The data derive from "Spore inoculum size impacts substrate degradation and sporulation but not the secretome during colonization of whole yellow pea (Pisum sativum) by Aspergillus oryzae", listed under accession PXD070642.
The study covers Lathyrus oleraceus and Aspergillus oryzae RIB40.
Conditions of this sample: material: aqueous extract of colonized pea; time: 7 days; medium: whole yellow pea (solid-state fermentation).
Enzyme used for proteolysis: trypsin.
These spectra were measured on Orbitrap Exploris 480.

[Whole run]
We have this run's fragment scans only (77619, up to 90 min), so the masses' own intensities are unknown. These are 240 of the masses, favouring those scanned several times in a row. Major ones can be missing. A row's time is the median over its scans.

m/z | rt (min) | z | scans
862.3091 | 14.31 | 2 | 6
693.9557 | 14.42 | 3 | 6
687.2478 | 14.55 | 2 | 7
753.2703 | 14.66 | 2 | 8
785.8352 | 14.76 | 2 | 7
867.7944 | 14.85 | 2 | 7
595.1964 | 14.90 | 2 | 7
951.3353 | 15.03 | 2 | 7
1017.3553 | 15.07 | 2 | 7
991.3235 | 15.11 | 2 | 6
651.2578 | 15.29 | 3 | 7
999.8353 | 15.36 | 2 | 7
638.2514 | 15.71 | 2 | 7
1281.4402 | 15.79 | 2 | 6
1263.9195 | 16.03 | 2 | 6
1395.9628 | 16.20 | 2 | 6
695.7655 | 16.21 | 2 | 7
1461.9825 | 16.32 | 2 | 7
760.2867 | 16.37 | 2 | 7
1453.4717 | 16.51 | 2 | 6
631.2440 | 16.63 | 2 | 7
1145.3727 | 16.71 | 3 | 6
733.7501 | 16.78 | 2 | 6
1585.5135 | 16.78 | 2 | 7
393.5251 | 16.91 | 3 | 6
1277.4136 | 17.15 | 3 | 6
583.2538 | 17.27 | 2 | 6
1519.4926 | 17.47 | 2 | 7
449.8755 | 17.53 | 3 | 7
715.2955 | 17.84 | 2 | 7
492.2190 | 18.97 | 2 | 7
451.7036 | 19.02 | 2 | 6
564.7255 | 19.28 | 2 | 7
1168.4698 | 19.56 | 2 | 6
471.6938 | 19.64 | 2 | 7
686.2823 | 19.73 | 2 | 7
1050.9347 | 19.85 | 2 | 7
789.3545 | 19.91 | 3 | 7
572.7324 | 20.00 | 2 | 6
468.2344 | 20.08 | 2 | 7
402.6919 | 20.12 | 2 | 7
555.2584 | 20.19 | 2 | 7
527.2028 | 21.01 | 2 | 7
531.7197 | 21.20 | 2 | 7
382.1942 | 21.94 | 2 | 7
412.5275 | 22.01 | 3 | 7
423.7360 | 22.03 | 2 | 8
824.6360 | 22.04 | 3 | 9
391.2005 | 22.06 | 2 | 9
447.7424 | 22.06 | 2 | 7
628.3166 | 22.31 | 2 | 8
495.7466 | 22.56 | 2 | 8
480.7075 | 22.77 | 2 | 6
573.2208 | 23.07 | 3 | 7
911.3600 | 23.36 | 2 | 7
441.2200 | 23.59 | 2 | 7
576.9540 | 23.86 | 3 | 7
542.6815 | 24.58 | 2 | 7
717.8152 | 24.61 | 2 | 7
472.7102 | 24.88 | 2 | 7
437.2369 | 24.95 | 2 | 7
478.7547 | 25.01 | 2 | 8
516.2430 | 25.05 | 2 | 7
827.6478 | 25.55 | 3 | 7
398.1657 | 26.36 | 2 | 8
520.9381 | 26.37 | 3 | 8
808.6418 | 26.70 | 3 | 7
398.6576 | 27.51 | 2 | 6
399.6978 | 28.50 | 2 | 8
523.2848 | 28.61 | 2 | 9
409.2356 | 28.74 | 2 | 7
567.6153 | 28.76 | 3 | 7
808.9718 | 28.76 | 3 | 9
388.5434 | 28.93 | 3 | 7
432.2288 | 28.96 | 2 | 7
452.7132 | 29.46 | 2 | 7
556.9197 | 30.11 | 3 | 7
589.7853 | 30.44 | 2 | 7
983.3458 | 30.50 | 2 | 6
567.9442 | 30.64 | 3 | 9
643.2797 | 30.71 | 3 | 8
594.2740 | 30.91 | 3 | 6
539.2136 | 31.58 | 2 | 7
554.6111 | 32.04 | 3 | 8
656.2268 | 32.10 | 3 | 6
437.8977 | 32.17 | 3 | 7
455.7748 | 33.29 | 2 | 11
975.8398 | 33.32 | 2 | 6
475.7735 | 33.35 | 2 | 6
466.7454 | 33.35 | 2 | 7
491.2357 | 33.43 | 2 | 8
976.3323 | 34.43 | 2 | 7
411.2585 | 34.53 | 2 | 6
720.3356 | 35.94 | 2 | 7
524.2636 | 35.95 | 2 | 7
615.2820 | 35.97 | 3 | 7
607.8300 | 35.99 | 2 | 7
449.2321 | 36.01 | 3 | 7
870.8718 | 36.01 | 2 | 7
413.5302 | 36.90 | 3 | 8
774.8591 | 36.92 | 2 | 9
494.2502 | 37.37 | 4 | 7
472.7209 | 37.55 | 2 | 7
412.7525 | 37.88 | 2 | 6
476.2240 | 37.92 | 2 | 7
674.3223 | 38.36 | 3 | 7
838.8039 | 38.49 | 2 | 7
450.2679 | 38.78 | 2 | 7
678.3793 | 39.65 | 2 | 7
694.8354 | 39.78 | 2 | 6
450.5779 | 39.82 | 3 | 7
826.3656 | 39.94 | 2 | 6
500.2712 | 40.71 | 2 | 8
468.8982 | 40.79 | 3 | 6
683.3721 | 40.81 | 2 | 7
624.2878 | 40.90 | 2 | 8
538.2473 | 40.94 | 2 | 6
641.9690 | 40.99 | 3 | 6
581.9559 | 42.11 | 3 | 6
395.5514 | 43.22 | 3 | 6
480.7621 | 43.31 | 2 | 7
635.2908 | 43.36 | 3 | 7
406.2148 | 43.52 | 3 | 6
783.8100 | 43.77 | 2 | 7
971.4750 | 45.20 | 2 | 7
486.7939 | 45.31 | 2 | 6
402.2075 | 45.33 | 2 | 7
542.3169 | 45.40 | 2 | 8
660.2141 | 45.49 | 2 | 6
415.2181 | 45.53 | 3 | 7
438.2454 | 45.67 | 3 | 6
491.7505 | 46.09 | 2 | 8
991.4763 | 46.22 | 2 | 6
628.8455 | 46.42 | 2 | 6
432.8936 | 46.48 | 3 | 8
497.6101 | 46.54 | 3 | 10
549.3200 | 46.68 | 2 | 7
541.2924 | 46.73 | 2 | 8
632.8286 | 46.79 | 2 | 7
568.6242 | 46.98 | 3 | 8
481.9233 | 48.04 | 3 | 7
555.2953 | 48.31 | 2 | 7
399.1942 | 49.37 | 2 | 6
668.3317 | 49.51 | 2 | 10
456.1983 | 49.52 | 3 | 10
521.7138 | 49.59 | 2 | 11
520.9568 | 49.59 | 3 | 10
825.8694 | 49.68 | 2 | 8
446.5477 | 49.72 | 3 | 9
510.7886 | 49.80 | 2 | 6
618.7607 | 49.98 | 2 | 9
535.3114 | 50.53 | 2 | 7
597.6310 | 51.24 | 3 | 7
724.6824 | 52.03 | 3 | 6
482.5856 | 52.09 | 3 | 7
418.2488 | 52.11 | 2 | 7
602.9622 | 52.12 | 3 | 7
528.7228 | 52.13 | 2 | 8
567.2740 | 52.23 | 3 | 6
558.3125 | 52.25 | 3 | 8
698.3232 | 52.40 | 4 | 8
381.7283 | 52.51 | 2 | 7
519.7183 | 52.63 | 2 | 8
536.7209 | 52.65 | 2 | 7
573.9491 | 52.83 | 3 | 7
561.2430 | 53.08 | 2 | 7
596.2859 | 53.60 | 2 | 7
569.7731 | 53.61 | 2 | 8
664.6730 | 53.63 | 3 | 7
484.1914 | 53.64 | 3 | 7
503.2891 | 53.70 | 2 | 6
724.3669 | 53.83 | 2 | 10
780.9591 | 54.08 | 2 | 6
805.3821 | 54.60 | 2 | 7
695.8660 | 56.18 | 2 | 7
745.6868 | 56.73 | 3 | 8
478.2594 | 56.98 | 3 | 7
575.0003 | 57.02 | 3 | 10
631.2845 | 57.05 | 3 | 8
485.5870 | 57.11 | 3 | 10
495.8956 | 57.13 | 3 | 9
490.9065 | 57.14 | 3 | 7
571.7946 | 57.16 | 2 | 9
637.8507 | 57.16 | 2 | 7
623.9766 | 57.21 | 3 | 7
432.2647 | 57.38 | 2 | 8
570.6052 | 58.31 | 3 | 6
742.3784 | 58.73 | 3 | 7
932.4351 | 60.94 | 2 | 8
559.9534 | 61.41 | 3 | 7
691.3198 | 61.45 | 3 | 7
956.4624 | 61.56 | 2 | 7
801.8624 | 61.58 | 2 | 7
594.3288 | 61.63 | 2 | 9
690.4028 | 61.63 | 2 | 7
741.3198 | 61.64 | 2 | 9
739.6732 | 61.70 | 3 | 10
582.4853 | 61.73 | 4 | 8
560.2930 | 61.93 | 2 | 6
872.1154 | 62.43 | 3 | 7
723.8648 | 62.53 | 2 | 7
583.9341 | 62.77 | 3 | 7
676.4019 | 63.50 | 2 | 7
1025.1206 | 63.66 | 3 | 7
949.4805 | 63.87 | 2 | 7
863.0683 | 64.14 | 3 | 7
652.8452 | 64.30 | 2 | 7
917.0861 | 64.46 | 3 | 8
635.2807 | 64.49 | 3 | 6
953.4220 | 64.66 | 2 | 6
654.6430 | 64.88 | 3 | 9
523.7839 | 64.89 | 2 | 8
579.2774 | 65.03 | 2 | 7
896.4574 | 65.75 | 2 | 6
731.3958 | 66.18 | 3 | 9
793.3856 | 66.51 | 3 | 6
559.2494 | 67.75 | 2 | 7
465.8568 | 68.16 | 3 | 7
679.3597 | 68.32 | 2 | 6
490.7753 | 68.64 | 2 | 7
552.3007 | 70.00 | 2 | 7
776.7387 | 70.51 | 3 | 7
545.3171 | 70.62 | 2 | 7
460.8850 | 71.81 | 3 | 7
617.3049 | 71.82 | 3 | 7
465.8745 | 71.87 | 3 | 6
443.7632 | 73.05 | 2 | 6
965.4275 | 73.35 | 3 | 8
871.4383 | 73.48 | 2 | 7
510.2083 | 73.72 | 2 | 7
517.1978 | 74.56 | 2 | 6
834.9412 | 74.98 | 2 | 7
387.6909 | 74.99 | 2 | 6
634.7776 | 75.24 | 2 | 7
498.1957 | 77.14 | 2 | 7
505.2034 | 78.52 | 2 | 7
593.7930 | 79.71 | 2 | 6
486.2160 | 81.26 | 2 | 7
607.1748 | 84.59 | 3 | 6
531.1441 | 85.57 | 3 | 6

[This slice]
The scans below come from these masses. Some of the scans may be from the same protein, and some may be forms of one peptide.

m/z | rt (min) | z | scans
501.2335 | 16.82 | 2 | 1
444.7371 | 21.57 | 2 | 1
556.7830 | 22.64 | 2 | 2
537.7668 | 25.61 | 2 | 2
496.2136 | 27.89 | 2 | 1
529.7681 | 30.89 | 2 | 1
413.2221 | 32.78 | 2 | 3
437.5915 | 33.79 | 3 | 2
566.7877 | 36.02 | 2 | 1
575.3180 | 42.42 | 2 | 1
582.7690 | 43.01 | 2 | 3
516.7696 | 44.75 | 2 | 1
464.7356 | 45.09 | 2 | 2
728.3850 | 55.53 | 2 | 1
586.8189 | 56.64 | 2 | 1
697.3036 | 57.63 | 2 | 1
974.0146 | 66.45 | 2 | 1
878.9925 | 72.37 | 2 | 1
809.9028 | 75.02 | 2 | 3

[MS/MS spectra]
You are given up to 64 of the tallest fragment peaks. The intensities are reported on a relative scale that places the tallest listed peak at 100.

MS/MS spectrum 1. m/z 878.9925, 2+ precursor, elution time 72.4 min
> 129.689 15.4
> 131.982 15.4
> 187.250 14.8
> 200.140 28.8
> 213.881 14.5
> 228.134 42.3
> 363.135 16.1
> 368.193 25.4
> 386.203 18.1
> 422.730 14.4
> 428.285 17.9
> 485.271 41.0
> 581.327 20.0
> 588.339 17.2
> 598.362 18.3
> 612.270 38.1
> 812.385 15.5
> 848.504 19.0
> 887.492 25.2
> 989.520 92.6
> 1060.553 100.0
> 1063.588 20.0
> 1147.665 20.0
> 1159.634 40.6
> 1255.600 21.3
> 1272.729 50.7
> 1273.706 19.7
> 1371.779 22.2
Shortlist: {"NLSAVLVAGGSSLQDVVK": "highly likely, 90%"}
Source protein: DNA, SC206 (AO090206000110, Q2PIQ5)
Fragment annotation:
> 129.689 15.4 <unassigned>
> 131.982 15.4 <unassigned>
> 187.250 14.8 <unassigned>
> 200.140 28.8 <a2>
> 213.881 14.5 <unassigned>
> 228.134 42.3 <b2>
> 363.135 16.1 <unassigned>
> 368.193 25.4 <b4-H2O>
> 386.203 18.1 <b4>
> 422.730 14.4 <unassigned>
> 428.285 17.9 <unassigned>
> 485.271 41.0 <b5>
> 581.327 20.0 <b6-NH3>
> 588.339 17.2 <y5>
> 598.362 18.3 <b6>
> 612.270 38.1 <unassigned>
> 812.385 15.5 <unassigned>
> 848.504 19.0 <unassigned>
> 887.492 25.2 <unassigned>
> 989.520 92.6 <y10>
> 1060.553 100.0 <y11>
> 1063.588 20.0 <unassigned>
> 1147.665 20.0 <unassigned>
> 1159.634 40.6 <y12>
> 1255.600 21.3 <unassigned>
> 1272.729 50.7 <y13>
> 1273.706 19.7 <unassigned>
> 1371.779 22.2 <y14>

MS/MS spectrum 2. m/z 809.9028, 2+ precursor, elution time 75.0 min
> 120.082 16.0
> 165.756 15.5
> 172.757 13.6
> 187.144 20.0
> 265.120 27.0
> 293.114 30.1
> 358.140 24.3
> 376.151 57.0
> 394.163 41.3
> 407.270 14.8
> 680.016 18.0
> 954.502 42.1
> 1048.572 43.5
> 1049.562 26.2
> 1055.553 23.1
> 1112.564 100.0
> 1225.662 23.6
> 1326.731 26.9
Shortlist: unassigned

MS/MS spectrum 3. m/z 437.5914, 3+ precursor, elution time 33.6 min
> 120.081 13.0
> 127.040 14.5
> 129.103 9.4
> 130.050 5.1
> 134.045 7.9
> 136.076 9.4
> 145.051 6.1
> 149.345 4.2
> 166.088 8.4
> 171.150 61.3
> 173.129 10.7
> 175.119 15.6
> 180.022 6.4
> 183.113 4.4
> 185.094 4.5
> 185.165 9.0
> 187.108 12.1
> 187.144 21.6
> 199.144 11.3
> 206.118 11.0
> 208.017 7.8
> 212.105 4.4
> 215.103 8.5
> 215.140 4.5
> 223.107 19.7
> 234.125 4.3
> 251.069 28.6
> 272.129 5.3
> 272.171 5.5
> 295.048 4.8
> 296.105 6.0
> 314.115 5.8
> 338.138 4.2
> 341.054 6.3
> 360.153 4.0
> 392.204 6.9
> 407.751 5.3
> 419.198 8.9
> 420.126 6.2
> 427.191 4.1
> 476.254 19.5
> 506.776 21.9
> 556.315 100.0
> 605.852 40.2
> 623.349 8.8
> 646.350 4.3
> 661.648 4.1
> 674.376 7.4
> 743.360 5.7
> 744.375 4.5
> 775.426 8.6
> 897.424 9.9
Shortlist: {"VVVIRPNEVER selected as M+1": "almost certain, 99%"}
Source protein: DNA, SC026 (AO090026000752, Q2UE59)
Fragment annotation:
> 120.081 13.0 <unassigned>
> 127.040 14.5 <unassigned>
> 129.103 9.4 <unassigned>
> 130.050 5.1 <unassigned>
> 134.045 7.9 <unassigned>
> 136.076 9.4 <unassigned>
> 145.051 6.1 <unassigned>
> 149.345 4.2 <unassigned>
> 166.088 8.4 <unassigned>
> 171.150 61.3 <a2>
> 173.129 10.7 <unassigned>
> 175.119 15.6 <y1>
> 180.022 6.4 <unassigned>
> 183.113 4.4 <unassigned>
> 185.094 4.5 <unassigned>
> 185.165 9.0 <unassigned>
> 187.108 12.1 <unassigned>
> 187.144 21.6 <unassigned>
> 199.144 11.3 <b2>
> 206.118 11.0 <unassigned>
> 208.017 7.8 <unassigned>
> 212.105 4.4 <internal PN>
> 215.103 8.5 <unassigned>
> 215.140 4.5 <unassigned>
> 223.107 19.7 <unassigned>
> 234.125 4.3 <unassigned>
> 251.069 28.6 <unassigned>
> 272.129 5.3 <unassigned>
> 272.171 5.5 <unassigned>
> 295.048 4.8 <unassigned>
> 296.105 6.0 <unassigned>
> 314.115 5.8 <unassigned>
> 338.138 4.2 <unassigned>
> 341.054 6.3 <unassigned>
> 360.153 4.0 <unassigned>
> 392.204 6.9 <unassigned>
> 407.751 5.3 <unassigned>
> 419.198 8.9 <unassigned>
> 420.126 6.2 <unassigned>
> 427.191 4.1 <unassigned>
> 476.254 19.5 <unassigned>
> 506.776 21.9 <y8++>
> 556.315 100.0 <y9++>
> 605.852 40.2 <y10++>
> 623.349 8.8 <unassigned>
> 646.350 4.3 <unassigned>
> 661.648 4.1 <unassigned>
> 674.376 7.4 <unassigned>
> 743.360 5.7 <y6>
> 744.375 4.5 <unassigned>
> 775.426 8.6 <unassigned>
> 897.424 9.9 <unassigned>

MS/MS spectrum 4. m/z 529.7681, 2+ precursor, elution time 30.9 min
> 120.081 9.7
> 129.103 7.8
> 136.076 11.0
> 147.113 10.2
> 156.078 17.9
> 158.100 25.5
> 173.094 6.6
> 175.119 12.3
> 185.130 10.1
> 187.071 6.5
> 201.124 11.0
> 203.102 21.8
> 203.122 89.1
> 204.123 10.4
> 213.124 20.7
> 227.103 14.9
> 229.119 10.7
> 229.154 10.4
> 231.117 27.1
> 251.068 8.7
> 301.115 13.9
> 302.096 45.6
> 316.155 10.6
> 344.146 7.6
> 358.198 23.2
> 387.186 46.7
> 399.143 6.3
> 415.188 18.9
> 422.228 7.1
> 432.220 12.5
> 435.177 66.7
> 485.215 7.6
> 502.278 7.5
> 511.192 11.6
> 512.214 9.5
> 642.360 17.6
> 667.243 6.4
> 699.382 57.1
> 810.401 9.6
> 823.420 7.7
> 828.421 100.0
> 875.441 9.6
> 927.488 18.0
Shortlist: {"MVEGPIQER": "almost certain, 99%"}
Source protein: DNA, SC206 (AO090206000110, Q2PIQ5)
Fragment annotation:
> 120.081 9.7 <unassigned>
> 129.103 7.8 <unassigned>
> 136.076 11.0 <unassigned>
> 147.113 10.2 <unassigned>
> 156.078 17.9 <unassigned>
> 158.100 25.5 <unassigned>
> 173.094 6.6 <unassigned>
> 175.119 12.3 <y1>
> 185.130 10.1 <unassigned>
> 187.071 6.5 <internal EG>
> 201.124 11.0 <internal VE-CO>
> 203.102 21.8 <unassigned>
> 203.122 89.1 <a2>
> 204.123 10.4 <a2 M+1>
> 213.124 20.7 <unassigned>
> 227.103 14.9 <unassigned>
> 229.119 10.7 <internal VE>
> 229.154 10.4 <unassigned>
> 231.117 27.1 <b2>
> 251.068 8.7 <unassigned>
> 301.115 13.9 <unassigned>
> 302.096 45.6 <unassigned>
> 316.155 10.6 <unassigned>
> 344.146 7.6 <unassigned>
> 358.198 23.2 <unassigned>
> 387.186 46.7 <unassigned>
> 399.143 6.3 <unassigned>
> 415.188 18.9 <unassigned>
> 422.228 7.1 <unassigned>
> 432.220 12.5 <y3>
> 435.177 66.7 <unassigned>
> 485.215 7.6 <unassigned>
> 502.278 7.5 <unassigned>
> 511.192 11.6 <unassigned>
> 512.214 9.5 <unassigned>
> 642.360 17.6 <y5>
> 667.243 6.4 <unassigned>
> 699.382 57.1 <y6>
> 810.401 9.6 <unassigned>
> 823.420 7.7 <unassigned>
> 828.421 100.0 <y7>
> 875.441 9.6 <unassigned>
> 927.488 18.0 <y8>

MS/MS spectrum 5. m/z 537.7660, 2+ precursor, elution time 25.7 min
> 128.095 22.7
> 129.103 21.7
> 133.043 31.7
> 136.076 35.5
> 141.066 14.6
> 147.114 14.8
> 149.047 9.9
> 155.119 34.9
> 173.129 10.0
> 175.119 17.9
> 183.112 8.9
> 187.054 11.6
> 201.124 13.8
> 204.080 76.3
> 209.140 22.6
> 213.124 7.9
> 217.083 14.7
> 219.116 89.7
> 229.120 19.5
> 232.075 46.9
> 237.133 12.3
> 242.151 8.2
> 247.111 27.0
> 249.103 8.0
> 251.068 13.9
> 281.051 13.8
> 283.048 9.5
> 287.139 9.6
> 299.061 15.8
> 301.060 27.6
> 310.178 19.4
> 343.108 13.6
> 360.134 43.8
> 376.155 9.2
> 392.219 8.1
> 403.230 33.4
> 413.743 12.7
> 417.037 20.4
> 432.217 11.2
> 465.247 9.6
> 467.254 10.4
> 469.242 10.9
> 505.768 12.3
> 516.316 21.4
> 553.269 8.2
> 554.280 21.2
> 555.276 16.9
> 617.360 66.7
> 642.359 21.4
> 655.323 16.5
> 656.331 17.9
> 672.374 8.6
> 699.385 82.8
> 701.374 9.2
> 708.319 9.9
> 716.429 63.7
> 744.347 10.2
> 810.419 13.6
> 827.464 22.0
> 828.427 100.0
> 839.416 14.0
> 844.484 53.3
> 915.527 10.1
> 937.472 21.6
Compared with scan 4, this peptide measures about 16.00 Da heavier. Shared peaks include that scan's y1, y3, y5, y6 and y7. Shifted by that mass: that scan's b2 to 247.111.
Shortlist: {"M(+15.99)VEGPIQER": "almost certain, 98%"}
Source protein: DNA, SC206 (AO090206000110, Q2PIQ5)
Fragment annotation:
> 128.095 22.7 <unassigned>
> 129.103 21.7 <unassigned>
> 133.043 31.7 <unassigned>
> 136.076 35.5 <unassigned>
> 141.066 14.6 <unassigned>
> 147.114 14.8 <unassigned>
> 149.047 9.9 <unassigned>
> 155.119 34.9 <unassigned>
> 173.129 10.0 <unassigned>
> 175.119 17.9 <y1>
> 183.112 8.9 <b2-CH4SO>
> 187.054 11.6 <unassigned>
> 201.124 13.8 <unassigned>
> 204.080 76.3 <unassigned>
> 209.140 22.6 <unassigned>
> 213.124 7.9 <unassigned>
> 217.083 14.7 <unassigned>
> 219.116 89.7 <a2>
> 229.120 19.5 <unassigned>
> 232.075 46.9 <unassigned>
> 237.133 12.3 <unassigned>
> 242.151 8.2 <unassigned>
> 247.111 27.0 <b2>
> 249.103 8.0 <unassigned>
> 251.068 13.9 <unassigned>
> 281.051 13.8 <unassigned>
> 283.048 9.5 <unassigned>
> 287.139 9.6 <y2-NH3>
> 299.061 15.8 <unassigned>
> 301.060 27.6 <unassigned>
> 310.178 19.4 <unassigned>
> 343.108 13.6 <unassigned>
> 360.134 43.8 <unassigned>
> 376.155 9.2 <b3>
> 392.219 8.1 <unassigned>
> 403.230 33.4 <unassigned>
> 413.743 12.7 <unassigned>
> 417.037 20.4 <unassigned>
> 432.217 11.2 <y3>
> 465.247 9.6 <unassigned>
> 467.254 10.4 <unassigned>
> 469.242 10.9 <unassigned>
> 505.768 12.3 <p-CH4SO++>
> 516.316 21.4 <unassigned>
> 553.269 8.2 <unassigned>
> 554.280 21.2 <unassigned>
> 555.276 16.9 <unassigned>
> 617.360 66.7 <unassigned>
> 642.359 21.4 <y5>
> 655.323 16.5 <unassigned>
> 656.331 17.9 <unassigned>
> 672.374 8.6 <unassigned>
> 699.385 82.8 <y6>
> 701.374 9.2 <unassigned>
> 708.319 9.9 <unassigned>
> 716.429 63.7 <unassigned>
> 744.347 10.2 <unassigned>
> 810.419 13.6 <y7-H2O>
> 827.464 22.0 <unassigned>
> 828.427 100.0 <y7>
> 839.416 14.0 <unassigned>
> 844.484 53.3 <unassigned>
> 915.527 10.1 <unassigned>
> 937.472 21.6 <unassigned>

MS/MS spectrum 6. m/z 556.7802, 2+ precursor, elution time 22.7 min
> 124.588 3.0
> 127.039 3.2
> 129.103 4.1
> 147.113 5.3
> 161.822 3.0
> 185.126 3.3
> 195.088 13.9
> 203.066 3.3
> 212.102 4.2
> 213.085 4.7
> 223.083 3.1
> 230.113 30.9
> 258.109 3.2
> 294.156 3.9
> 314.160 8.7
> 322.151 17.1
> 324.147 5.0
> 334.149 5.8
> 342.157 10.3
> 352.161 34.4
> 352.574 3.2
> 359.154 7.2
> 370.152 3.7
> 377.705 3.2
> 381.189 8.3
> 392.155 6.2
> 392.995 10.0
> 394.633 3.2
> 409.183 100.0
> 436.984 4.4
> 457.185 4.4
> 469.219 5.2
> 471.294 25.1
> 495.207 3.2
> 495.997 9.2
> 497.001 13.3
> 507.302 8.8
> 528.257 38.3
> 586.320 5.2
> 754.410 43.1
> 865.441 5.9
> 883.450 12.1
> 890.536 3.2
Shortlist: {"TQEPADPNLK": "highly likely, 85%"}
Source protein: DNA, SC026 (AO090026000752, Q2UE59)
Fragment annotation:
> 124.588 3.0 <unassigned>
> 127.039 3.2 <unassigned>
> 129.103 4.1 <y1-H2O>
> 147.113 5.3 <y1>
> 161.822 3.0 <unassigned>
> 185.126 3.3 <unassigned>
> 195.088 13.9 <unassigned>
> 203.066 3.3 <unassigned>
> 212.102 4.2 <b2-H2O>
> 213.085 4.7 <b2-NH3>
> 223.083 3.1 <unassigned>
> 230.113 30.9 <b2>
> 258.109 3.2 <unassigned>
> 294.156 3.9 <unassigned>
> 314.160 8.7 <unassigned>
> 322.151 17.1 <unassigned>
> 324.147 5.0 <unassigned>
> 334.149 5.8 <unassigned>
> 342.157 10.3 <unassigned>
> 352.161 34.4 <unassigned>
> 352.574 3.2 <unassigned>
> 359.154 7.2 <b3>
> 370.152 3.7 <unassigned>
> 377.705 3.2 <y7++>
> 381.189 8.3 <unassigned>
> 392.155 6.2 <unassigned>
> 392.995 10.0 <unassigned>
> 394.633 3.2 <unassigned>
> 409.183 100.0 <unassigned>
> 436.984 4.4 <unassigned>
> 457.185 4.4 <unassigned>
> 469.219 5.2 <unassigned>
> 471.294 25.1 <y4>
> 495.207 3.2 <unassigned>
> 495.997 9.2 <unassigned>
> 497.001 13.3 <unassigned>
> 507.302 8.8 <unassigned>
> 528.257 38.3 <unassigned>
> 586.320 5.2 <y5>
> 754.410 43.1 <y7>
> 865.441 5.9 <y8-H2O>
> 883.450 12.1 <y8>
> 890.536 3.2 <unassigned>

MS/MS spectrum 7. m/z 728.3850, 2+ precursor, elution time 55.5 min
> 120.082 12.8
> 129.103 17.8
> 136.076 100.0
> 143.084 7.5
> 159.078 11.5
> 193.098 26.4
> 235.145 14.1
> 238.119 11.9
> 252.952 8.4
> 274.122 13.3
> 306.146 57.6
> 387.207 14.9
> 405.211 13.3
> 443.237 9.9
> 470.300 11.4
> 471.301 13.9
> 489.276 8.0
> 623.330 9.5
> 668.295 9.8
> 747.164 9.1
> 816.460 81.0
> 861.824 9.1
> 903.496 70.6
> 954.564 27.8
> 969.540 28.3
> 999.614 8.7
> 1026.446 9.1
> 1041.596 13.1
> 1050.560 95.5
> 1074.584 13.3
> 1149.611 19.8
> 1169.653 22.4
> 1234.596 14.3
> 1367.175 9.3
Shortlist: {"AAYVFSPSATTALR selected as M+1": "highly likely, 90%"}
Source protein: DNA, SC124 (AO090124000067, Q2U749)
Fragment annotation:
> 120.082 12.8 <immonium F>
> 129.103 17.8 <unassigned>
> 136.076 100.0 <immonium Y>
> 143.084 7.5 <b2>
> 159.078 11.5 <internal SA>
> 193.098 26.4 <unassigned>
> 235.145 14.1 <unassigned>
> 238.119 11.9 <unassigned>
> 252.952 8.4 <unassigned>
> 274.122 13.3 <unassigned>
> 306.146 57.6 <b3>
> 387.207 14.9 <b4-H2O>
> 405.211 13.3 <b4>
> 443.237 9.9 <y9-H2O++>
> 470.300 11.4 <unassigned>
> 471.301 13.9 <unassigned>
> 489.276 8.0 <unassigned>
> 623.330 9.5 <unassigned>
> 668.295 9.8 <unassigned>
> 747.164 9.1 <unassigned>
> 816.460 81.0 <y8>
> 861.824 9.1 <unassigned>
> 903.496 70.6 <y9>
> 954.564 27.8 <unassigned>
> 969.540 28.3 <unassigned>
> 999.614 8.7 <unassigned>
> 1026.446 9.1 <unassigned>
> 1041.596 13.1 <unassigned>
> 1050.560 95.5 <y10>
> 1074.584 13.3 <unassigned>
> 1149.611 19.8 <y11>
> 1169.653 22.4 <unassigned>
> 1234.596 14.3 <unassigned>
> 1367.175 9.3 <unassigned>

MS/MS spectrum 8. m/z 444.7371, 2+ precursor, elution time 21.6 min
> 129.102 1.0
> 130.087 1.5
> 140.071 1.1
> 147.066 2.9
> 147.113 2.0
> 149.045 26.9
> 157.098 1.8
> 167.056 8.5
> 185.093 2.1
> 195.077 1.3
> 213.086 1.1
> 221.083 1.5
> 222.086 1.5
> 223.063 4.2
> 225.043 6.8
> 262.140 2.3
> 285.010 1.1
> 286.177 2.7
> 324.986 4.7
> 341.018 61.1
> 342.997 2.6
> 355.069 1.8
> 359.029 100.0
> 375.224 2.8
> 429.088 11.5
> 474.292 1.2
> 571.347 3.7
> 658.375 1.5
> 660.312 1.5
Shortlist: {"ETSPVIDK": "highly likely, 90%"}
Source protein: DNA, SC124 (AO090124000067, Q2U749)
Fragment annotation:
> 129.102 1.0 <y1-H2O>
> 130.087 1.5 <y1-NH3>
> 140.071 1.1 <unassigned>
> 147.066 2.9 <unassigned>
> 147.113 2.0 <y1>
> 149.045 26.9 <unassigned>
> 157.098 1.8 <unassigned>
> 167.056 8.5 <unassigned>
> 185.093 2.1 <unassigned>
> 195.077 1.3 <unassigned>
> 213.086 1.1 <b2-H2O>
> 221.083 1.5 <unassigned>
> 222.086 1.5 <unassigned>
> 223.063 4.2 <unassigned>
> 225.043 6.8 <unassigned>
> 262.140 2.3 <y2>
> 285.010 1.1 <unassigned>
> 286.177 2.7 <y5++>
> 324.986 4.7 <unassigned>
> 341.018 61.1 <unassigned>
> 342.997 2.6 <unassigned>
> 355.069 1.8 <unassigned>
> 359.029 100.0 <unassigned>
> 375.224 2.8 <y3>
> 429.088 11.5 <unassigned>
> 474.292 1.2 <y4>
> 571.347 3.7 <y5>
> 658.375 1.5 <y6>
> 660.312 1.5 <unassigned>

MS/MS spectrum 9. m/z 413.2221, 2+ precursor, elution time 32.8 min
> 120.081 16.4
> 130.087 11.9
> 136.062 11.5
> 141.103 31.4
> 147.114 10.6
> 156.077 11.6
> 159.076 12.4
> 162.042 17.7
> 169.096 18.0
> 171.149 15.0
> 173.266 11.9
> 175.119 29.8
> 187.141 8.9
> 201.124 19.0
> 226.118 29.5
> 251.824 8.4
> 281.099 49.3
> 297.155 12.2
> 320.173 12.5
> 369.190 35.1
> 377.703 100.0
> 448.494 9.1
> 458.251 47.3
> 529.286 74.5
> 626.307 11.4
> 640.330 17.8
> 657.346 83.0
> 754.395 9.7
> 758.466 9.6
Shortlist: {"APQAPWR": "almost certain, 99%"}
Source protein: DNA, SC026 (AO090026000752, Q2UE59)
Fragment annotation:
> 120.081 16.4 <unassigned>
> 130.087 11.9 <unassigned>
> 136.062 11.5 <unassigned>
> 141.103 31.4 <a2>
> 147.114 10.6 <unassigned>
> 156.077 11.6 <unassigned>
> 159.076 12.4 <unassigned>
> 162.042 17.7 <unassigned>
> 169.096 18.0 <b2>
> 171.149 15.0 <unassigned>
> 173.266 11.9 <unassigned>
> 175.119 29.8 <y1>
> 187.141 8.9 <unassigned>
> 201.124 19.0 <unassigned>
> 226.118 29.5 <internal PQ>
> 251.824 8.4 <unassigned>
> 281.099 49.3 <unassigned>
> 297.155 12.2 <b3>
> 320.173 12.5 <unassigned>
> 369.190 35.1 <y6-NH3++>
> 377.703 100.0 <y6++>
> 448.494 9.1 <unassigned>
> 458.251 47.3 <y3>
> 529.286 74.5 <y4>
> 626.307 11.4 <unassigned>
> 640.330 17.8 <unassigned>
> 657.346 83.0 <y5>
> 754.395 9.7 <y6>
> 758.466 9.6 <unassigned>

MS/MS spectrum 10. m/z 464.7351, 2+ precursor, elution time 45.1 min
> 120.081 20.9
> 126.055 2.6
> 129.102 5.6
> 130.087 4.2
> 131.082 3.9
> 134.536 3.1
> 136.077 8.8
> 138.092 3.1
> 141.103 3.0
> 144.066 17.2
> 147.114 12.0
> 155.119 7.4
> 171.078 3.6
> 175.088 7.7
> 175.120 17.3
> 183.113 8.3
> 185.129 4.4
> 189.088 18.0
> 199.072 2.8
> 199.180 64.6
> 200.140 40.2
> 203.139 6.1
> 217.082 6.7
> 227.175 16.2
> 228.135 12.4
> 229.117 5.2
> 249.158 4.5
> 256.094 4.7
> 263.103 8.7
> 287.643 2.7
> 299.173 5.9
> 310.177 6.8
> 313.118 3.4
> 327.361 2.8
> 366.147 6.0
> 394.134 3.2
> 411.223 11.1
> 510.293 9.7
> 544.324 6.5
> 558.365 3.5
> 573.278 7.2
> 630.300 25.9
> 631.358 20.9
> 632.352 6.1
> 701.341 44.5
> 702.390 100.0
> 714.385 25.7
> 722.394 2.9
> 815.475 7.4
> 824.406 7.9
Shortlist: {"NLAGPWDR": "about even, 55%"}
Source protein: DNA, SC124 (AO090124000067, Q2U749), if the peptide is right
Fragment annotation:
> 120.081 20.9 <unassigned>
> 126.055 2.6 <unassigned>
> 129.102 5.6 <unassigned>
> 130.087 4.2 <unassigned>
> 131.082 3.9 <unassigned>
> 134.536 3.1 <unassigned>
> 136.077 8.8 <unassigned>
> 138.092 3.1 <unassigned>
> 141.103 3.0 <unassigned>
> 144.066 17.2 <unassigned>
> 147.114 12.0 <unassigned>
> 155.119 7.4 <unassigned>
> 171.078 3.6 <unassigned>
> 175.088 7.7 <unassigned>
> 175.120 17.3 <y1>
> 183.113 8.3 <unassigned>
> 185.129 4.4 <unassigned>
> 189.088 18.0 <unassigned>
> 199.072 2.8 <unassigned>
> 199.180 64.6 <unassigned>
> 200.140 40.2 <a2>
> 203.139 6.1 <unassigned>
> 217.082 6.7 <unassigned>
> 227.175 16.2 <unassigned>
> 228.135 12.4 <b2>
> 229.117 5.2 <unassigned>
> 249.158 4.5 <unassigned>
> 256.094 4.7 <unassigned>
> 263.103 8.7 <unassigned>
> 287.643 2.7 <unassigned>
> 299.173 5.9 <b3>
> 310.177 6.8 <unassigned>
> 313.118 3.4 <unassigned>
> 327.361 2.8 <unassigned>
> 366.147 6.0 <unassigned>
> 394.134 3.2 <unassigned>
> 411.223 11.1 <unassigned>
> 510.293 9.7 <unassigned>
> 544.324 6.5 <unassigned>
> 558.365 3.5 <unassigned>
> 573.278 7.2 <y4>
> 630.300 25.9 <y5>
> 631.358 20.9 <unassigned>
> 632.352 6.1 <unassigned>
> 701.341 44.5 <y6>
> 702.390 100.0 <unassigned>
> 714.385 25.7 <unassigned>
> 722.394 2.9 <unassigned>
> 815.475 7.4 <unassigned>
> 824.406 7.9 <unassigned>
Likely interfering peptide: LIASANAIR (2+), giving b2 (227.175), y5 (544.324), y6 (631.358), y7 (702.390), y8 (815.475)

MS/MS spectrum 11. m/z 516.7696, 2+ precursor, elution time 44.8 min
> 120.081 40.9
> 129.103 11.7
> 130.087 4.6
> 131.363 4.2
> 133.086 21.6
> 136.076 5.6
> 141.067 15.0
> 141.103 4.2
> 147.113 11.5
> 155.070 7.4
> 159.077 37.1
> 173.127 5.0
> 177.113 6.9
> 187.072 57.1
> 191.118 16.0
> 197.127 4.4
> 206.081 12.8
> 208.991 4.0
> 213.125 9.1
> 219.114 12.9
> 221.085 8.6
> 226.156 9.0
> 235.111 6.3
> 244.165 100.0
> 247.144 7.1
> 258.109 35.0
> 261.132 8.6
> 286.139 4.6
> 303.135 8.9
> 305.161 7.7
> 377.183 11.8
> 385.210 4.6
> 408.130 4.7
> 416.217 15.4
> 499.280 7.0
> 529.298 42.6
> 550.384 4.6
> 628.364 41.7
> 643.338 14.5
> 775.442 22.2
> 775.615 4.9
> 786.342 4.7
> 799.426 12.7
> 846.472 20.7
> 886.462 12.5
Shortlist: {"GEAFVIGDPK": "almost certain, 99%"}
Source protein: DNA, SC026 (AO090026000752, Q2UE59)
Fragment annotation:
> 120.081 40.9 <immonium F>
> 129.103 11.7 <y1-H2O>
> 130.087 4.6 <y1-NH3>
> 131.363 4.2 <unassigned>
> 133.086 21.6 <unassigned>
> 136.076 5.6 <unassigned>
> 141.067 15.0 <unassigned>
> 141.103 4.2 <unassigned>
> 147.113 11.5 <y1>
> 155.070 7.4 <unassigned>
> 159.077 37.1 <a2>
> 173.127 5.0 <unassigned>
> 177.113 6.9 <unassigned>
> 187.072 57.1 <b2>
> 191.118 16.0 <internal AF-CO>
> 197.127 4.4 <unassigned>
> 206.081 12.8 <unassigned>
> 208.991 4.0 <unassigned>
> 213.125 9.1 <unassigned>
> 219.114 12.9 <internal AF>
> 221.085 8.6 <unassigned>
> 226.156 9.0 <y2-H2O>
> 235.111 6.3 <unassigned>
> 244.165 100.0 <y2>
> 247.144 7.1 <internal FV>
> 258.109 35.0 <b3>
> 261.132 8.6 <unassigned>
> 286.139 4.6 <internal IGD>
> 303.135 8.9 <unassigned>
> 305.161 7.7 <unassigned>
> 377.183 11.8 <unassigned>
> 385.210 4.6 <internal VIGD>
> 408.130 4.7 <unassigned>
> 416.217 15.4 <y4>
> 499.280 7.0 <unassigned>
> 529.298 42.6 <y5>
> 550.384 4.6 <unassigned>
> 628.364 41.7 <y6>
> 643.338 14.5 <unassigned>
> 775.442 22.2 <y7>
> 775.615 4.9 <unassigned>
> 786.342 4.7 <unassigned>
> 799.426 12.7 <unassigned>
> 846.472 20.7 <y8>
> 886.462 12.5 <unassigned>

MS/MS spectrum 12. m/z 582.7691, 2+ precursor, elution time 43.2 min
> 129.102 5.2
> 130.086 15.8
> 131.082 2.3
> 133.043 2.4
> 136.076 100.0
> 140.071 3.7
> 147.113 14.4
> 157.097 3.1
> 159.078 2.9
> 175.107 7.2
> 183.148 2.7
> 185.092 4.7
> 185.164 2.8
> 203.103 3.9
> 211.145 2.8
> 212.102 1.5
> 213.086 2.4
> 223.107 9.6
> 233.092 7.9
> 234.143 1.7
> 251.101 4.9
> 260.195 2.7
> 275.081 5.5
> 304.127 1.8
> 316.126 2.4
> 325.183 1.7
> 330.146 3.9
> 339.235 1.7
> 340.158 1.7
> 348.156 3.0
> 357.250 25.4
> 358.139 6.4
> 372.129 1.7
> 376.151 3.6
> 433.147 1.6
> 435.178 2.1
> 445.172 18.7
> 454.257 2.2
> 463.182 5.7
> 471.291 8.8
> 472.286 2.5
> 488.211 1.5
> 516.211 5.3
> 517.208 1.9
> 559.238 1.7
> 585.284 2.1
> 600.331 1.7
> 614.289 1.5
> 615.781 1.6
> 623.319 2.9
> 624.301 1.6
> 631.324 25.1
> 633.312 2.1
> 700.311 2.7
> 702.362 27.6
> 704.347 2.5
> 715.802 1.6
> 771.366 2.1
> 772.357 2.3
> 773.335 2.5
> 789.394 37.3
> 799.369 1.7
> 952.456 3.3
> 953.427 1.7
Shortlist: no peptide assigned

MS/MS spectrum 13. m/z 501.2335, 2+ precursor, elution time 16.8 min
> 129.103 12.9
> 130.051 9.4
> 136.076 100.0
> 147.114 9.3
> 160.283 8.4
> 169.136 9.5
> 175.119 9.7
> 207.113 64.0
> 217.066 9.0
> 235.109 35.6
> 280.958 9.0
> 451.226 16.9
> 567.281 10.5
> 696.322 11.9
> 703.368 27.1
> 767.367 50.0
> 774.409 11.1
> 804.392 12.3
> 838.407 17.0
Shortlist: {"YAAESSVM(+15.99)K": "almost certain, 99%"}
Source protein: DNA, SC124 (AO090124000067, Q2U749)
Fragment annotation:
> 129.103 12.9 <y1-H2O>
> 130.051 9.4 <unassigned>
> 136.076 100.0 <immonium Y>
> 147.114 9.3 <y1>
> 160.283 8.4 <unassigned>
> 169.136 9.5 <unassigned>
> 175.119 9.7 <unassigned>
> 207.113 64.0 <a2>
> 217.066 9.0 <unassigned>
> 235.109 35.6 <b2>
> 280.958 9.0 <unassigned>
> 451.226 16.9 <unassigned>
> 567.281 10.5 <y5>
> 696.322 11.9 <y6>
> 703.368 27.1 <y7-CH4SO>
> 767.367 50.0 <y7>
> 774.409 11.1 <y8-CH4SO>
> 804.392 12.3 <unassigned>
> 838.407 17.0 <y8>

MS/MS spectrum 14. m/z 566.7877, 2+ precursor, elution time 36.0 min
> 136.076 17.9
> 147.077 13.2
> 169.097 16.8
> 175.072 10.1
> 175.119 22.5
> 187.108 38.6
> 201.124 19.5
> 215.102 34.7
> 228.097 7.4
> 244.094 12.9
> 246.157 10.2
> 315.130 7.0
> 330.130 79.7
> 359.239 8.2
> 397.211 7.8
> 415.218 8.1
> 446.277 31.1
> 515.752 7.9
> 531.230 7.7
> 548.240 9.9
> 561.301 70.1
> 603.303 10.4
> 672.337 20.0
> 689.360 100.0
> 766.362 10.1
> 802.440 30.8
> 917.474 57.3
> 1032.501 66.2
Shortlist: {"VDDLQDSIAR selected as M+1": "almost certain, 99%"}
Source protein: DNA, SC026 (AO090026000752, Q2UE59)
Fragment annotation:
> 136.076 17.9 <unassigned>
> 147.077 13.2 <unassigned>
> 169.097 16.8 <unassigned>
> 175.072 10.1 <unassigned>
> 175.119 22.5 <y1>
> 187.108 38.6 <a2>
> 201.124 19.5 <internal SI>
> 215.102 34.7 <b2>
> 228.097 7.4 <unassigned>
> 244.094 12.9 <internal QD>
> 246.157 10.2 <y2>
> 315.130 7.0 <unassigned>
> 330.130 79.7 <b3>
> 359.239 8.2 <y3>
> 397.211 7.8 <unassigned>
> 415.218 8.1 <unassigned>
> 446.277 31.1 <y4>
> 515.752 7.9 <unassigned>
> 531.230 7.7 <unassigned>
> 548.240 9.9 <unassigned>
> 561.301 70.1 <y5>
> 603.303 10.4 <unassigned>
> 672.337 20.0 <y6-NH3>
> 689.360 100.0 <y6>
> 766.362 10.1 <unassigned>
> 802.440 30.8 <y7>
> 917.474 57.3 <y8>
> 1032.501 66.2 <y9>

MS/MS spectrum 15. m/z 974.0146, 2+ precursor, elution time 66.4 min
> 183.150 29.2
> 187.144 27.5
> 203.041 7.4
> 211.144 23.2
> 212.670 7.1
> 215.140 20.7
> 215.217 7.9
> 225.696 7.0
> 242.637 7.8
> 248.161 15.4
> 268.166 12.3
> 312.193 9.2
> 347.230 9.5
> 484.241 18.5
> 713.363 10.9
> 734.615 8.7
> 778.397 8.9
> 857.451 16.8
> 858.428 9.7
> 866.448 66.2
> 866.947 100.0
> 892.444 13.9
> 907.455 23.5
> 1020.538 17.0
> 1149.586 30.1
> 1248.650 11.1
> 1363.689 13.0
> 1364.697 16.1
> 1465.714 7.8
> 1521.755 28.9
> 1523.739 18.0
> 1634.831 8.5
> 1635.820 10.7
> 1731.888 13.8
Shortlist: {"TLPLGTDVEIEC(+57.02)TGLVTK selected as M+1": "almost certain, 99%"}
Source protein: DNA, SC206 (AO090206000110, Q2PIQ5)
Fragment annotation:
> 183.150 29.2 <internal LP-CO>
> 187.144 27.5 <a2>
> 203.041 7.4 <unassigned>
> 211.144 23.2 <internal LP>
> 212.670 7.1 <unassigned>
> 215.140 20.7 <b2>
> 215.217 7.9 <unassigned>
> 225.696 7.0 <unassigned>
> 242.637 7.8 <unassigned>
> 248.161 15.4 <y2>
> 268.166 12.3 <internal PLG>
> 312.193 9.2 <b3>
> 347.230 9.5 <y3>
> 484.241 18.5 <internal PLGTD>
> 713.363 10.9 <unassigned>
> 734.615 8.7 <unassigned>
> 778.397 8.9 <unassigned>
> 857.451 16.8 <y16-H2O++>
> 858.428 9.7 <unassigned>
> 866.448 66.2 <y16++>
> 866.947 100.0 <y16++ M+1>
> 892.444 13.9 <unassigned>
> 907.455 23.5 <y8>
> 1020.538 17.0 <y9>
> 1149.586 30.1 <y10>
> 1248.650 11.1 <y11>
> 1363.689 13.0 <y12>
> 1364.697 16.1 <y12 M+1>
> 1465.714 7.8 <unassigned>
> 1521.755 28.9 <y14>
> 1523.739 18.0 <unassigned>
> 1634.831 8.5 <y15>
> 1635.820 10.7 <unassigned>
> 1731.888 13.8 <y16>

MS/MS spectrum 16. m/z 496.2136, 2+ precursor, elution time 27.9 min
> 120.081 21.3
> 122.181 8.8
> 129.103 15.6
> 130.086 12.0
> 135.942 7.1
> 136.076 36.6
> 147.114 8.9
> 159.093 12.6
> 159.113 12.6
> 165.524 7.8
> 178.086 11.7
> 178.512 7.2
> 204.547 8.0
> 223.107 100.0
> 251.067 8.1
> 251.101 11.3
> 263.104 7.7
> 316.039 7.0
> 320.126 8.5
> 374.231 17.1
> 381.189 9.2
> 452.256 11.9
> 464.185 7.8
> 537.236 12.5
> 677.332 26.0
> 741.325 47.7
Shortlist: {"SYGFDM(+15.99)QK": "about even, 55%"}
Source protein: DNA, SC124 (AO090124000067, Q2U749), if the peptide is right
Fragment annotation:
> 120.081 21.3 <immonium F>
> 122.181 8.8 <unassigned>
> 129.103 15.6 <y1-H2O>
> 130.086 12.0 <y1-NH3>
> 135.942 7.1 <unassigned>
> 136.076 36.6 <immonium Y>
> 147.114 8.9 <y1>
> 159.093 12.6 <unassigned>
> 159.113 12.6 <unassigned>
> 165.524 7.8 <unassigned>
> 178.086 11.7 <unassigned>
> 178.512 7.2 <unassigned>
> 204.547 8.0 <unassigned>
> 223.107 100.0 <a2>
> 251.067 8.1 <unassigned>
> 251.101 11.3 <b2>
> 263.104 7.7 <internal FD>
> 316.039 7.0 <unassigned>
> 320.126 8.5 <internal GFD>
> 374.231 17.1 <unassigned>
> 381.189 9.2 <unassigned>
> 452.256 11.9 <unassigned>
> 464.185 7.8 <unassigned>
> 537.236 12.5 <y4>
> 677.332 26.0 <unassigned>
> 741.325 47.7 <y6>

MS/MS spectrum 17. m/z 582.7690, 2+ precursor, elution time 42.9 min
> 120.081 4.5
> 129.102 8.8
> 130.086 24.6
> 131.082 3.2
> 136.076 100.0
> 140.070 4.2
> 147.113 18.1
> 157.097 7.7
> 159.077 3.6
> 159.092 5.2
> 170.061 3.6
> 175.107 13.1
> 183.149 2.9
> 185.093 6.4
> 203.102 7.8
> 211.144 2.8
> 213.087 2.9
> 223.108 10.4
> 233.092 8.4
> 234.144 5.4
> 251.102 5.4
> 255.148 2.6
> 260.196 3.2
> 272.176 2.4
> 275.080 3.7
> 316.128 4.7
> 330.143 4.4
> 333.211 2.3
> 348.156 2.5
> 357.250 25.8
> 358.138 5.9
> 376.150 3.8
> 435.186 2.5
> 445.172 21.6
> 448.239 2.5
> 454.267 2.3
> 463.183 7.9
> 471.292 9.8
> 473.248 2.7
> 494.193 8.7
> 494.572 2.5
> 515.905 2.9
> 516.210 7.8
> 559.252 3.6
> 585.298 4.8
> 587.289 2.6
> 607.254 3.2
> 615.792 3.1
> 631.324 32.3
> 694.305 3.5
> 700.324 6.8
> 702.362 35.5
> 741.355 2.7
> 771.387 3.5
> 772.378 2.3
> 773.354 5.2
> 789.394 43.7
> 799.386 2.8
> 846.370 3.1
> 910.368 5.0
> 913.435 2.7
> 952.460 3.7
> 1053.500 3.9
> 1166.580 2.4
Shortlist: no confident match

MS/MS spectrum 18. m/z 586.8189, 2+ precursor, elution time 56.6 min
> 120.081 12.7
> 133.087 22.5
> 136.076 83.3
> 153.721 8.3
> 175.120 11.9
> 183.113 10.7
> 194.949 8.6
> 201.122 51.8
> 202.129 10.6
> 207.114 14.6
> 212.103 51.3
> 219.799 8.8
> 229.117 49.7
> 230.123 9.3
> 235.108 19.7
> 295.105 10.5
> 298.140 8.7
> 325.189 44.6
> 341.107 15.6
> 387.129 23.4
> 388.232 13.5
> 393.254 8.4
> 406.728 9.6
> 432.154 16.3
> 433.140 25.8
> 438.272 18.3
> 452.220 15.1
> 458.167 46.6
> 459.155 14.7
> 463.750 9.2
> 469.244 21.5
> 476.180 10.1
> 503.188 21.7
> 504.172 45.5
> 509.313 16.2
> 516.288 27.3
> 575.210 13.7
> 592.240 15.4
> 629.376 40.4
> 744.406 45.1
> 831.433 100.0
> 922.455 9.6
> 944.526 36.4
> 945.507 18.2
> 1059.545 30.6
Shortlist: {"LDLSDLQNVR": "almost certain, 99%"}
Source protein: DNA, SC026 (AO090026000752, Q2UE59)
Fragment annotation:
> 120.081 12.7 <unassigned>
> 133.087 22.5 <unassigned>
> 136.076 83.3 <unassigned>
> 153.721 8.3 <unassigned>
> 175.120 11.9 <y1>
> 183.113 10.7 <unassigned>
> 194.949 8.6 <unassigned>
> 201.122 51.8 <a2>
> 202.129 10.6 <unassigned>
> 207.114 14.6 <unassigned>
> 212.103 51.3 <unassigned>
> 219.799 8.8 <unassigned>
> 229.117 49.7 <b2>
> 230.123 9.3 <unassigned>
> 235.108 19.7 <unassigned>
> 295.105 10.5 <unassigned>
> 298.140 8.7 <unassigned>
> 325.189 44.6 <unassigned>
> 341.107 15.6 <unassigned>
> 387.129 23.4 <unassigned>
> 388.232 13.5 <y3>
> 393.254 8.4 <unassigned>
> 406.728 9.6 <unassigned>
> 432.154 16.3 <unassigned>
> 433.140 25.8 <unassigned>
> 438.272 18.3 <unassigned>
> 452.220 15.1 <unassigned>
> 458.167 46.6 <unassigned>
> 459.155 14.7 <unassigned>
> 463.750 9.2 <y8-H2O++>
> 469.244 21.5 <unassigned>
> 476.180 10.1 <unassigned>
> 503.188 21.7 <unassigned>
> 504.172 45.5 <unassigned>
> 509.313 16.2 <unassigned>
> 516.288 27.3 <y4>
> 575.210 13.7 <unassigned>
> 592.240 15.4 <unassigned>
> 629.376 40.4 <y5>
> 744.406 45.1 <y6>
> 831.433 100.0 <y7>
> 922.455 9.6 <unassigned>
> 944.526 36.4 <y8>
> 945.507 18.2 <unassigned>
> 1059.545 30.6 <y9>

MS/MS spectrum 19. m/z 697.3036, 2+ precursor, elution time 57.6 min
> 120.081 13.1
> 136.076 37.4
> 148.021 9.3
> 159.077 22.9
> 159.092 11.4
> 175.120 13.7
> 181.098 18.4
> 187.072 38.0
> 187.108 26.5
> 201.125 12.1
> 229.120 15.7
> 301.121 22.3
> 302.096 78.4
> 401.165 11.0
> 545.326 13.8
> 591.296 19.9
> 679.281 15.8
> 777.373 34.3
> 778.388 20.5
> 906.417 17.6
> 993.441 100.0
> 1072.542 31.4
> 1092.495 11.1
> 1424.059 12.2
Shortlist: {"DADVSEWTWER": "almost certain, 99%"}
Source protein: DNA, SC026 (AO090026000752, Q2UE59)
Fragment annotation:
> 120.081 13.1 <unassigned>
> 136.076 37.4 <unassigned>
> 148.021 9.3 <unassigned>
> 159.077 22.9 <a2>
> 159.092 11.4 <immonium W>
> 175.120 13.7 <y1>
> 181.098 18.4 <unassigned>
> 187.072 38.0 <b2>
> 187.108 26.5 <internal VS>
> 201.125 12.1 <unassigned>
> 229.120 15.7 <unassigned>
> 301.121 22.3 <unassigned>
> 302.096 78.4 <b3>
> 401.165 11.0 <b4>
> 545.326 13.8 <unassigned>
> 591.296 19.9 <y4>
> 679.281 15.8 <unassigned>
> 777.373 34.3 <y5>
> 778.388 20.5 <unassigned>
> 906.417 17.6 <y6>
> 993.441 100.0 <y7>
> 1072.542 31.4 <unassigned>
> 1092.495 11.1 <y8>
> 1424.059 12.2 <unassigned>

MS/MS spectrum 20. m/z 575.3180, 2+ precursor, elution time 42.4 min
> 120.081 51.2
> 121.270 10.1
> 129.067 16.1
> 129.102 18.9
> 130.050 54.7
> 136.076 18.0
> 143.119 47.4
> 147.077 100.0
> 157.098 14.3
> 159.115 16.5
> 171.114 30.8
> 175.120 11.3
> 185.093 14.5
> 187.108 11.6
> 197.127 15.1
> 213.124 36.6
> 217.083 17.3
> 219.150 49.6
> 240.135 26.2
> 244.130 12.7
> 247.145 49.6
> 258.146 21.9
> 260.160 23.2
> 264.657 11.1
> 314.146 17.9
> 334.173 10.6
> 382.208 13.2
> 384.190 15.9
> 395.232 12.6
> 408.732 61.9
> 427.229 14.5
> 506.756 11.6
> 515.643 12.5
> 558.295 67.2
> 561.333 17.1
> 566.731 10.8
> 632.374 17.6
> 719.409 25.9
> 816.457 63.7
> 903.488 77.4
Shortlist: {"VFSPSATTALR": "almost certain, 99%"}
Source protein: DNA, SC124 (AO090124000067, Q2U749)
Fragment annotation:
> 120.081 51.2 <immonium F>
> 121.270 10.1 <unassigned>
> 129.067 16.1 <unassigned>
> 129.102 18.9 <unassigned>
> 130.050 54.7 <unassigned>
> 136.076 18.0 <unassigned>
> 143.119 47.4 <unassigned>
> 147.077 100.0 <unassigned>
> 157.098 14.3 <unassigned>
> 159.115 16.5 <unassigned>
> 171.114 30.8 <unassigned>
> 175.120 11.3 <y1>
> 185.093 14.5 <unassigned>
> 187.108 11.6 <unassigned>
> 197.127 15.1 <unassigned>
> 213.124 36.6 <unassigned>
> 217.083 17.3 <unassigned>
> 219.150 49.6 <a2>
> 240.135 26.2 <unassigned>
> 244.130 12.7 <unassigned>
> 247.145 49.6 <b2>
> 258.146 21.9 <unassigned>
> 260.160 23.2 <unassigned>
> 264.657 11.1 <unassigned>
> 314.146 17.9 <unassigned>
> 334.173 10.6 <b3>
> 382.208 13.2 <unassigned>
> 384.190 15.9 <unassigned>
> 395.232 12.6 <unassigned>
> 408.732 61.9 <y8++>
> 427.229 14.5 <unassigned>
> 506.756 11.6 <unassigned>
> 515.643 12.5 <unassigned>
> 558.295 67.2 <unassigned>
> 561.333 17.1 <y5>
> 566.731 10.8 <unassigned>
> 632.374 17.6 <y6>
> 719.409 25.9 <y7>
> 816.457 63.7 <y8>
> 903.488 77.4 <y9>

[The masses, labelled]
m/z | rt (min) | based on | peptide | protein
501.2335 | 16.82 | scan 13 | YAAESSVM(+15.99)K | DNA, SC124 (Q2U749)
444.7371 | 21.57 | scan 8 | ETSPVIDK | DNA, SC124 (Q2U749)
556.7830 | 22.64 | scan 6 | TQEPADPNLK | DNA, SC026 (Q2UE59)
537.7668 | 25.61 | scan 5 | M(+15.99)VEGPIQER | DNA, SC206 (Q2PIQ5)
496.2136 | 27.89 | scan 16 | SYGFDM(+15.99)QK (uncertain) | DNA, SC124 (Q2U749), if the peptide is right
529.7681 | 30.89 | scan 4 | MVEGPIQER | DNA, SC206 (Q2PIQ5)
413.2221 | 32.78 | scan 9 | APQAPWR | DNA, SC026 (Q2UE59)
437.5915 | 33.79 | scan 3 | VVVIRPNEVER selected as M+1 | DNA, SC026 (Q2UE59)
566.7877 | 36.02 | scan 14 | VDDLQDSIAR selected as M+1 | DNA, SC026 (Q2UE59)
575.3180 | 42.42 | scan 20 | VFSPSATTALR | DNA, SC124 (Q2U749)
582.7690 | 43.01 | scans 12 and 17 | unassigned | -
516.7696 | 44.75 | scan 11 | GEAFVIGDPK | DNA, SC026 (Q2UE59)
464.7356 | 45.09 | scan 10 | NLAGPWDR (uncertain) | DNA, SC124 (Q2U749), if the peptide is right
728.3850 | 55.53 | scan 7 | AAYVFSPSATTALR selected as M+1 | DNA, SC124 (Q2U749)
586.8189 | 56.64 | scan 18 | LDLSDLQNVR | DNA, SC026 (Q2UE59)
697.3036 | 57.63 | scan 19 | DADVSEWTWER | DNA, SC026 (Q2UE59)
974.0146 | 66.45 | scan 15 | TLPLGTDVEIEC(+57.02)TGLVTK selected as M+1 | DNA, SC206 (Q2PIQ5)
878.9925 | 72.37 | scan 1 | NLSAVLVAGGSSLQDVVK | DNA, SC206 (Q2PIQ5)
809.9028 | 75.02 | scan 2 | unassigned | -

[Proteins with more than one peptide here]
- Scans 1, 4, 5 and 15: 3 peptides of DNA, SC206 (AO090206000110, Q2PIQ5). These scans cover residues 46-54, 61-78 and 114-131 of its 140 residues.
- Scans 3, 6, 9, 11, 14, 18 and 19: 7 peptides of DNA, SC026 (AO090026000752, Q2UE59). These scans cover residues 2-8, 117-126, 148-158, 185-194, 199-208 and 213-233 of its 258 residues.
- Scans 7, 8, 13 and 20: 4 peptides of DNA, SC124 (AO090124000067, Q2U749). These scans cover residues 12-25, 219-227 and 282-289 of its 500 residues. Scans 10 and 16 may belong here too.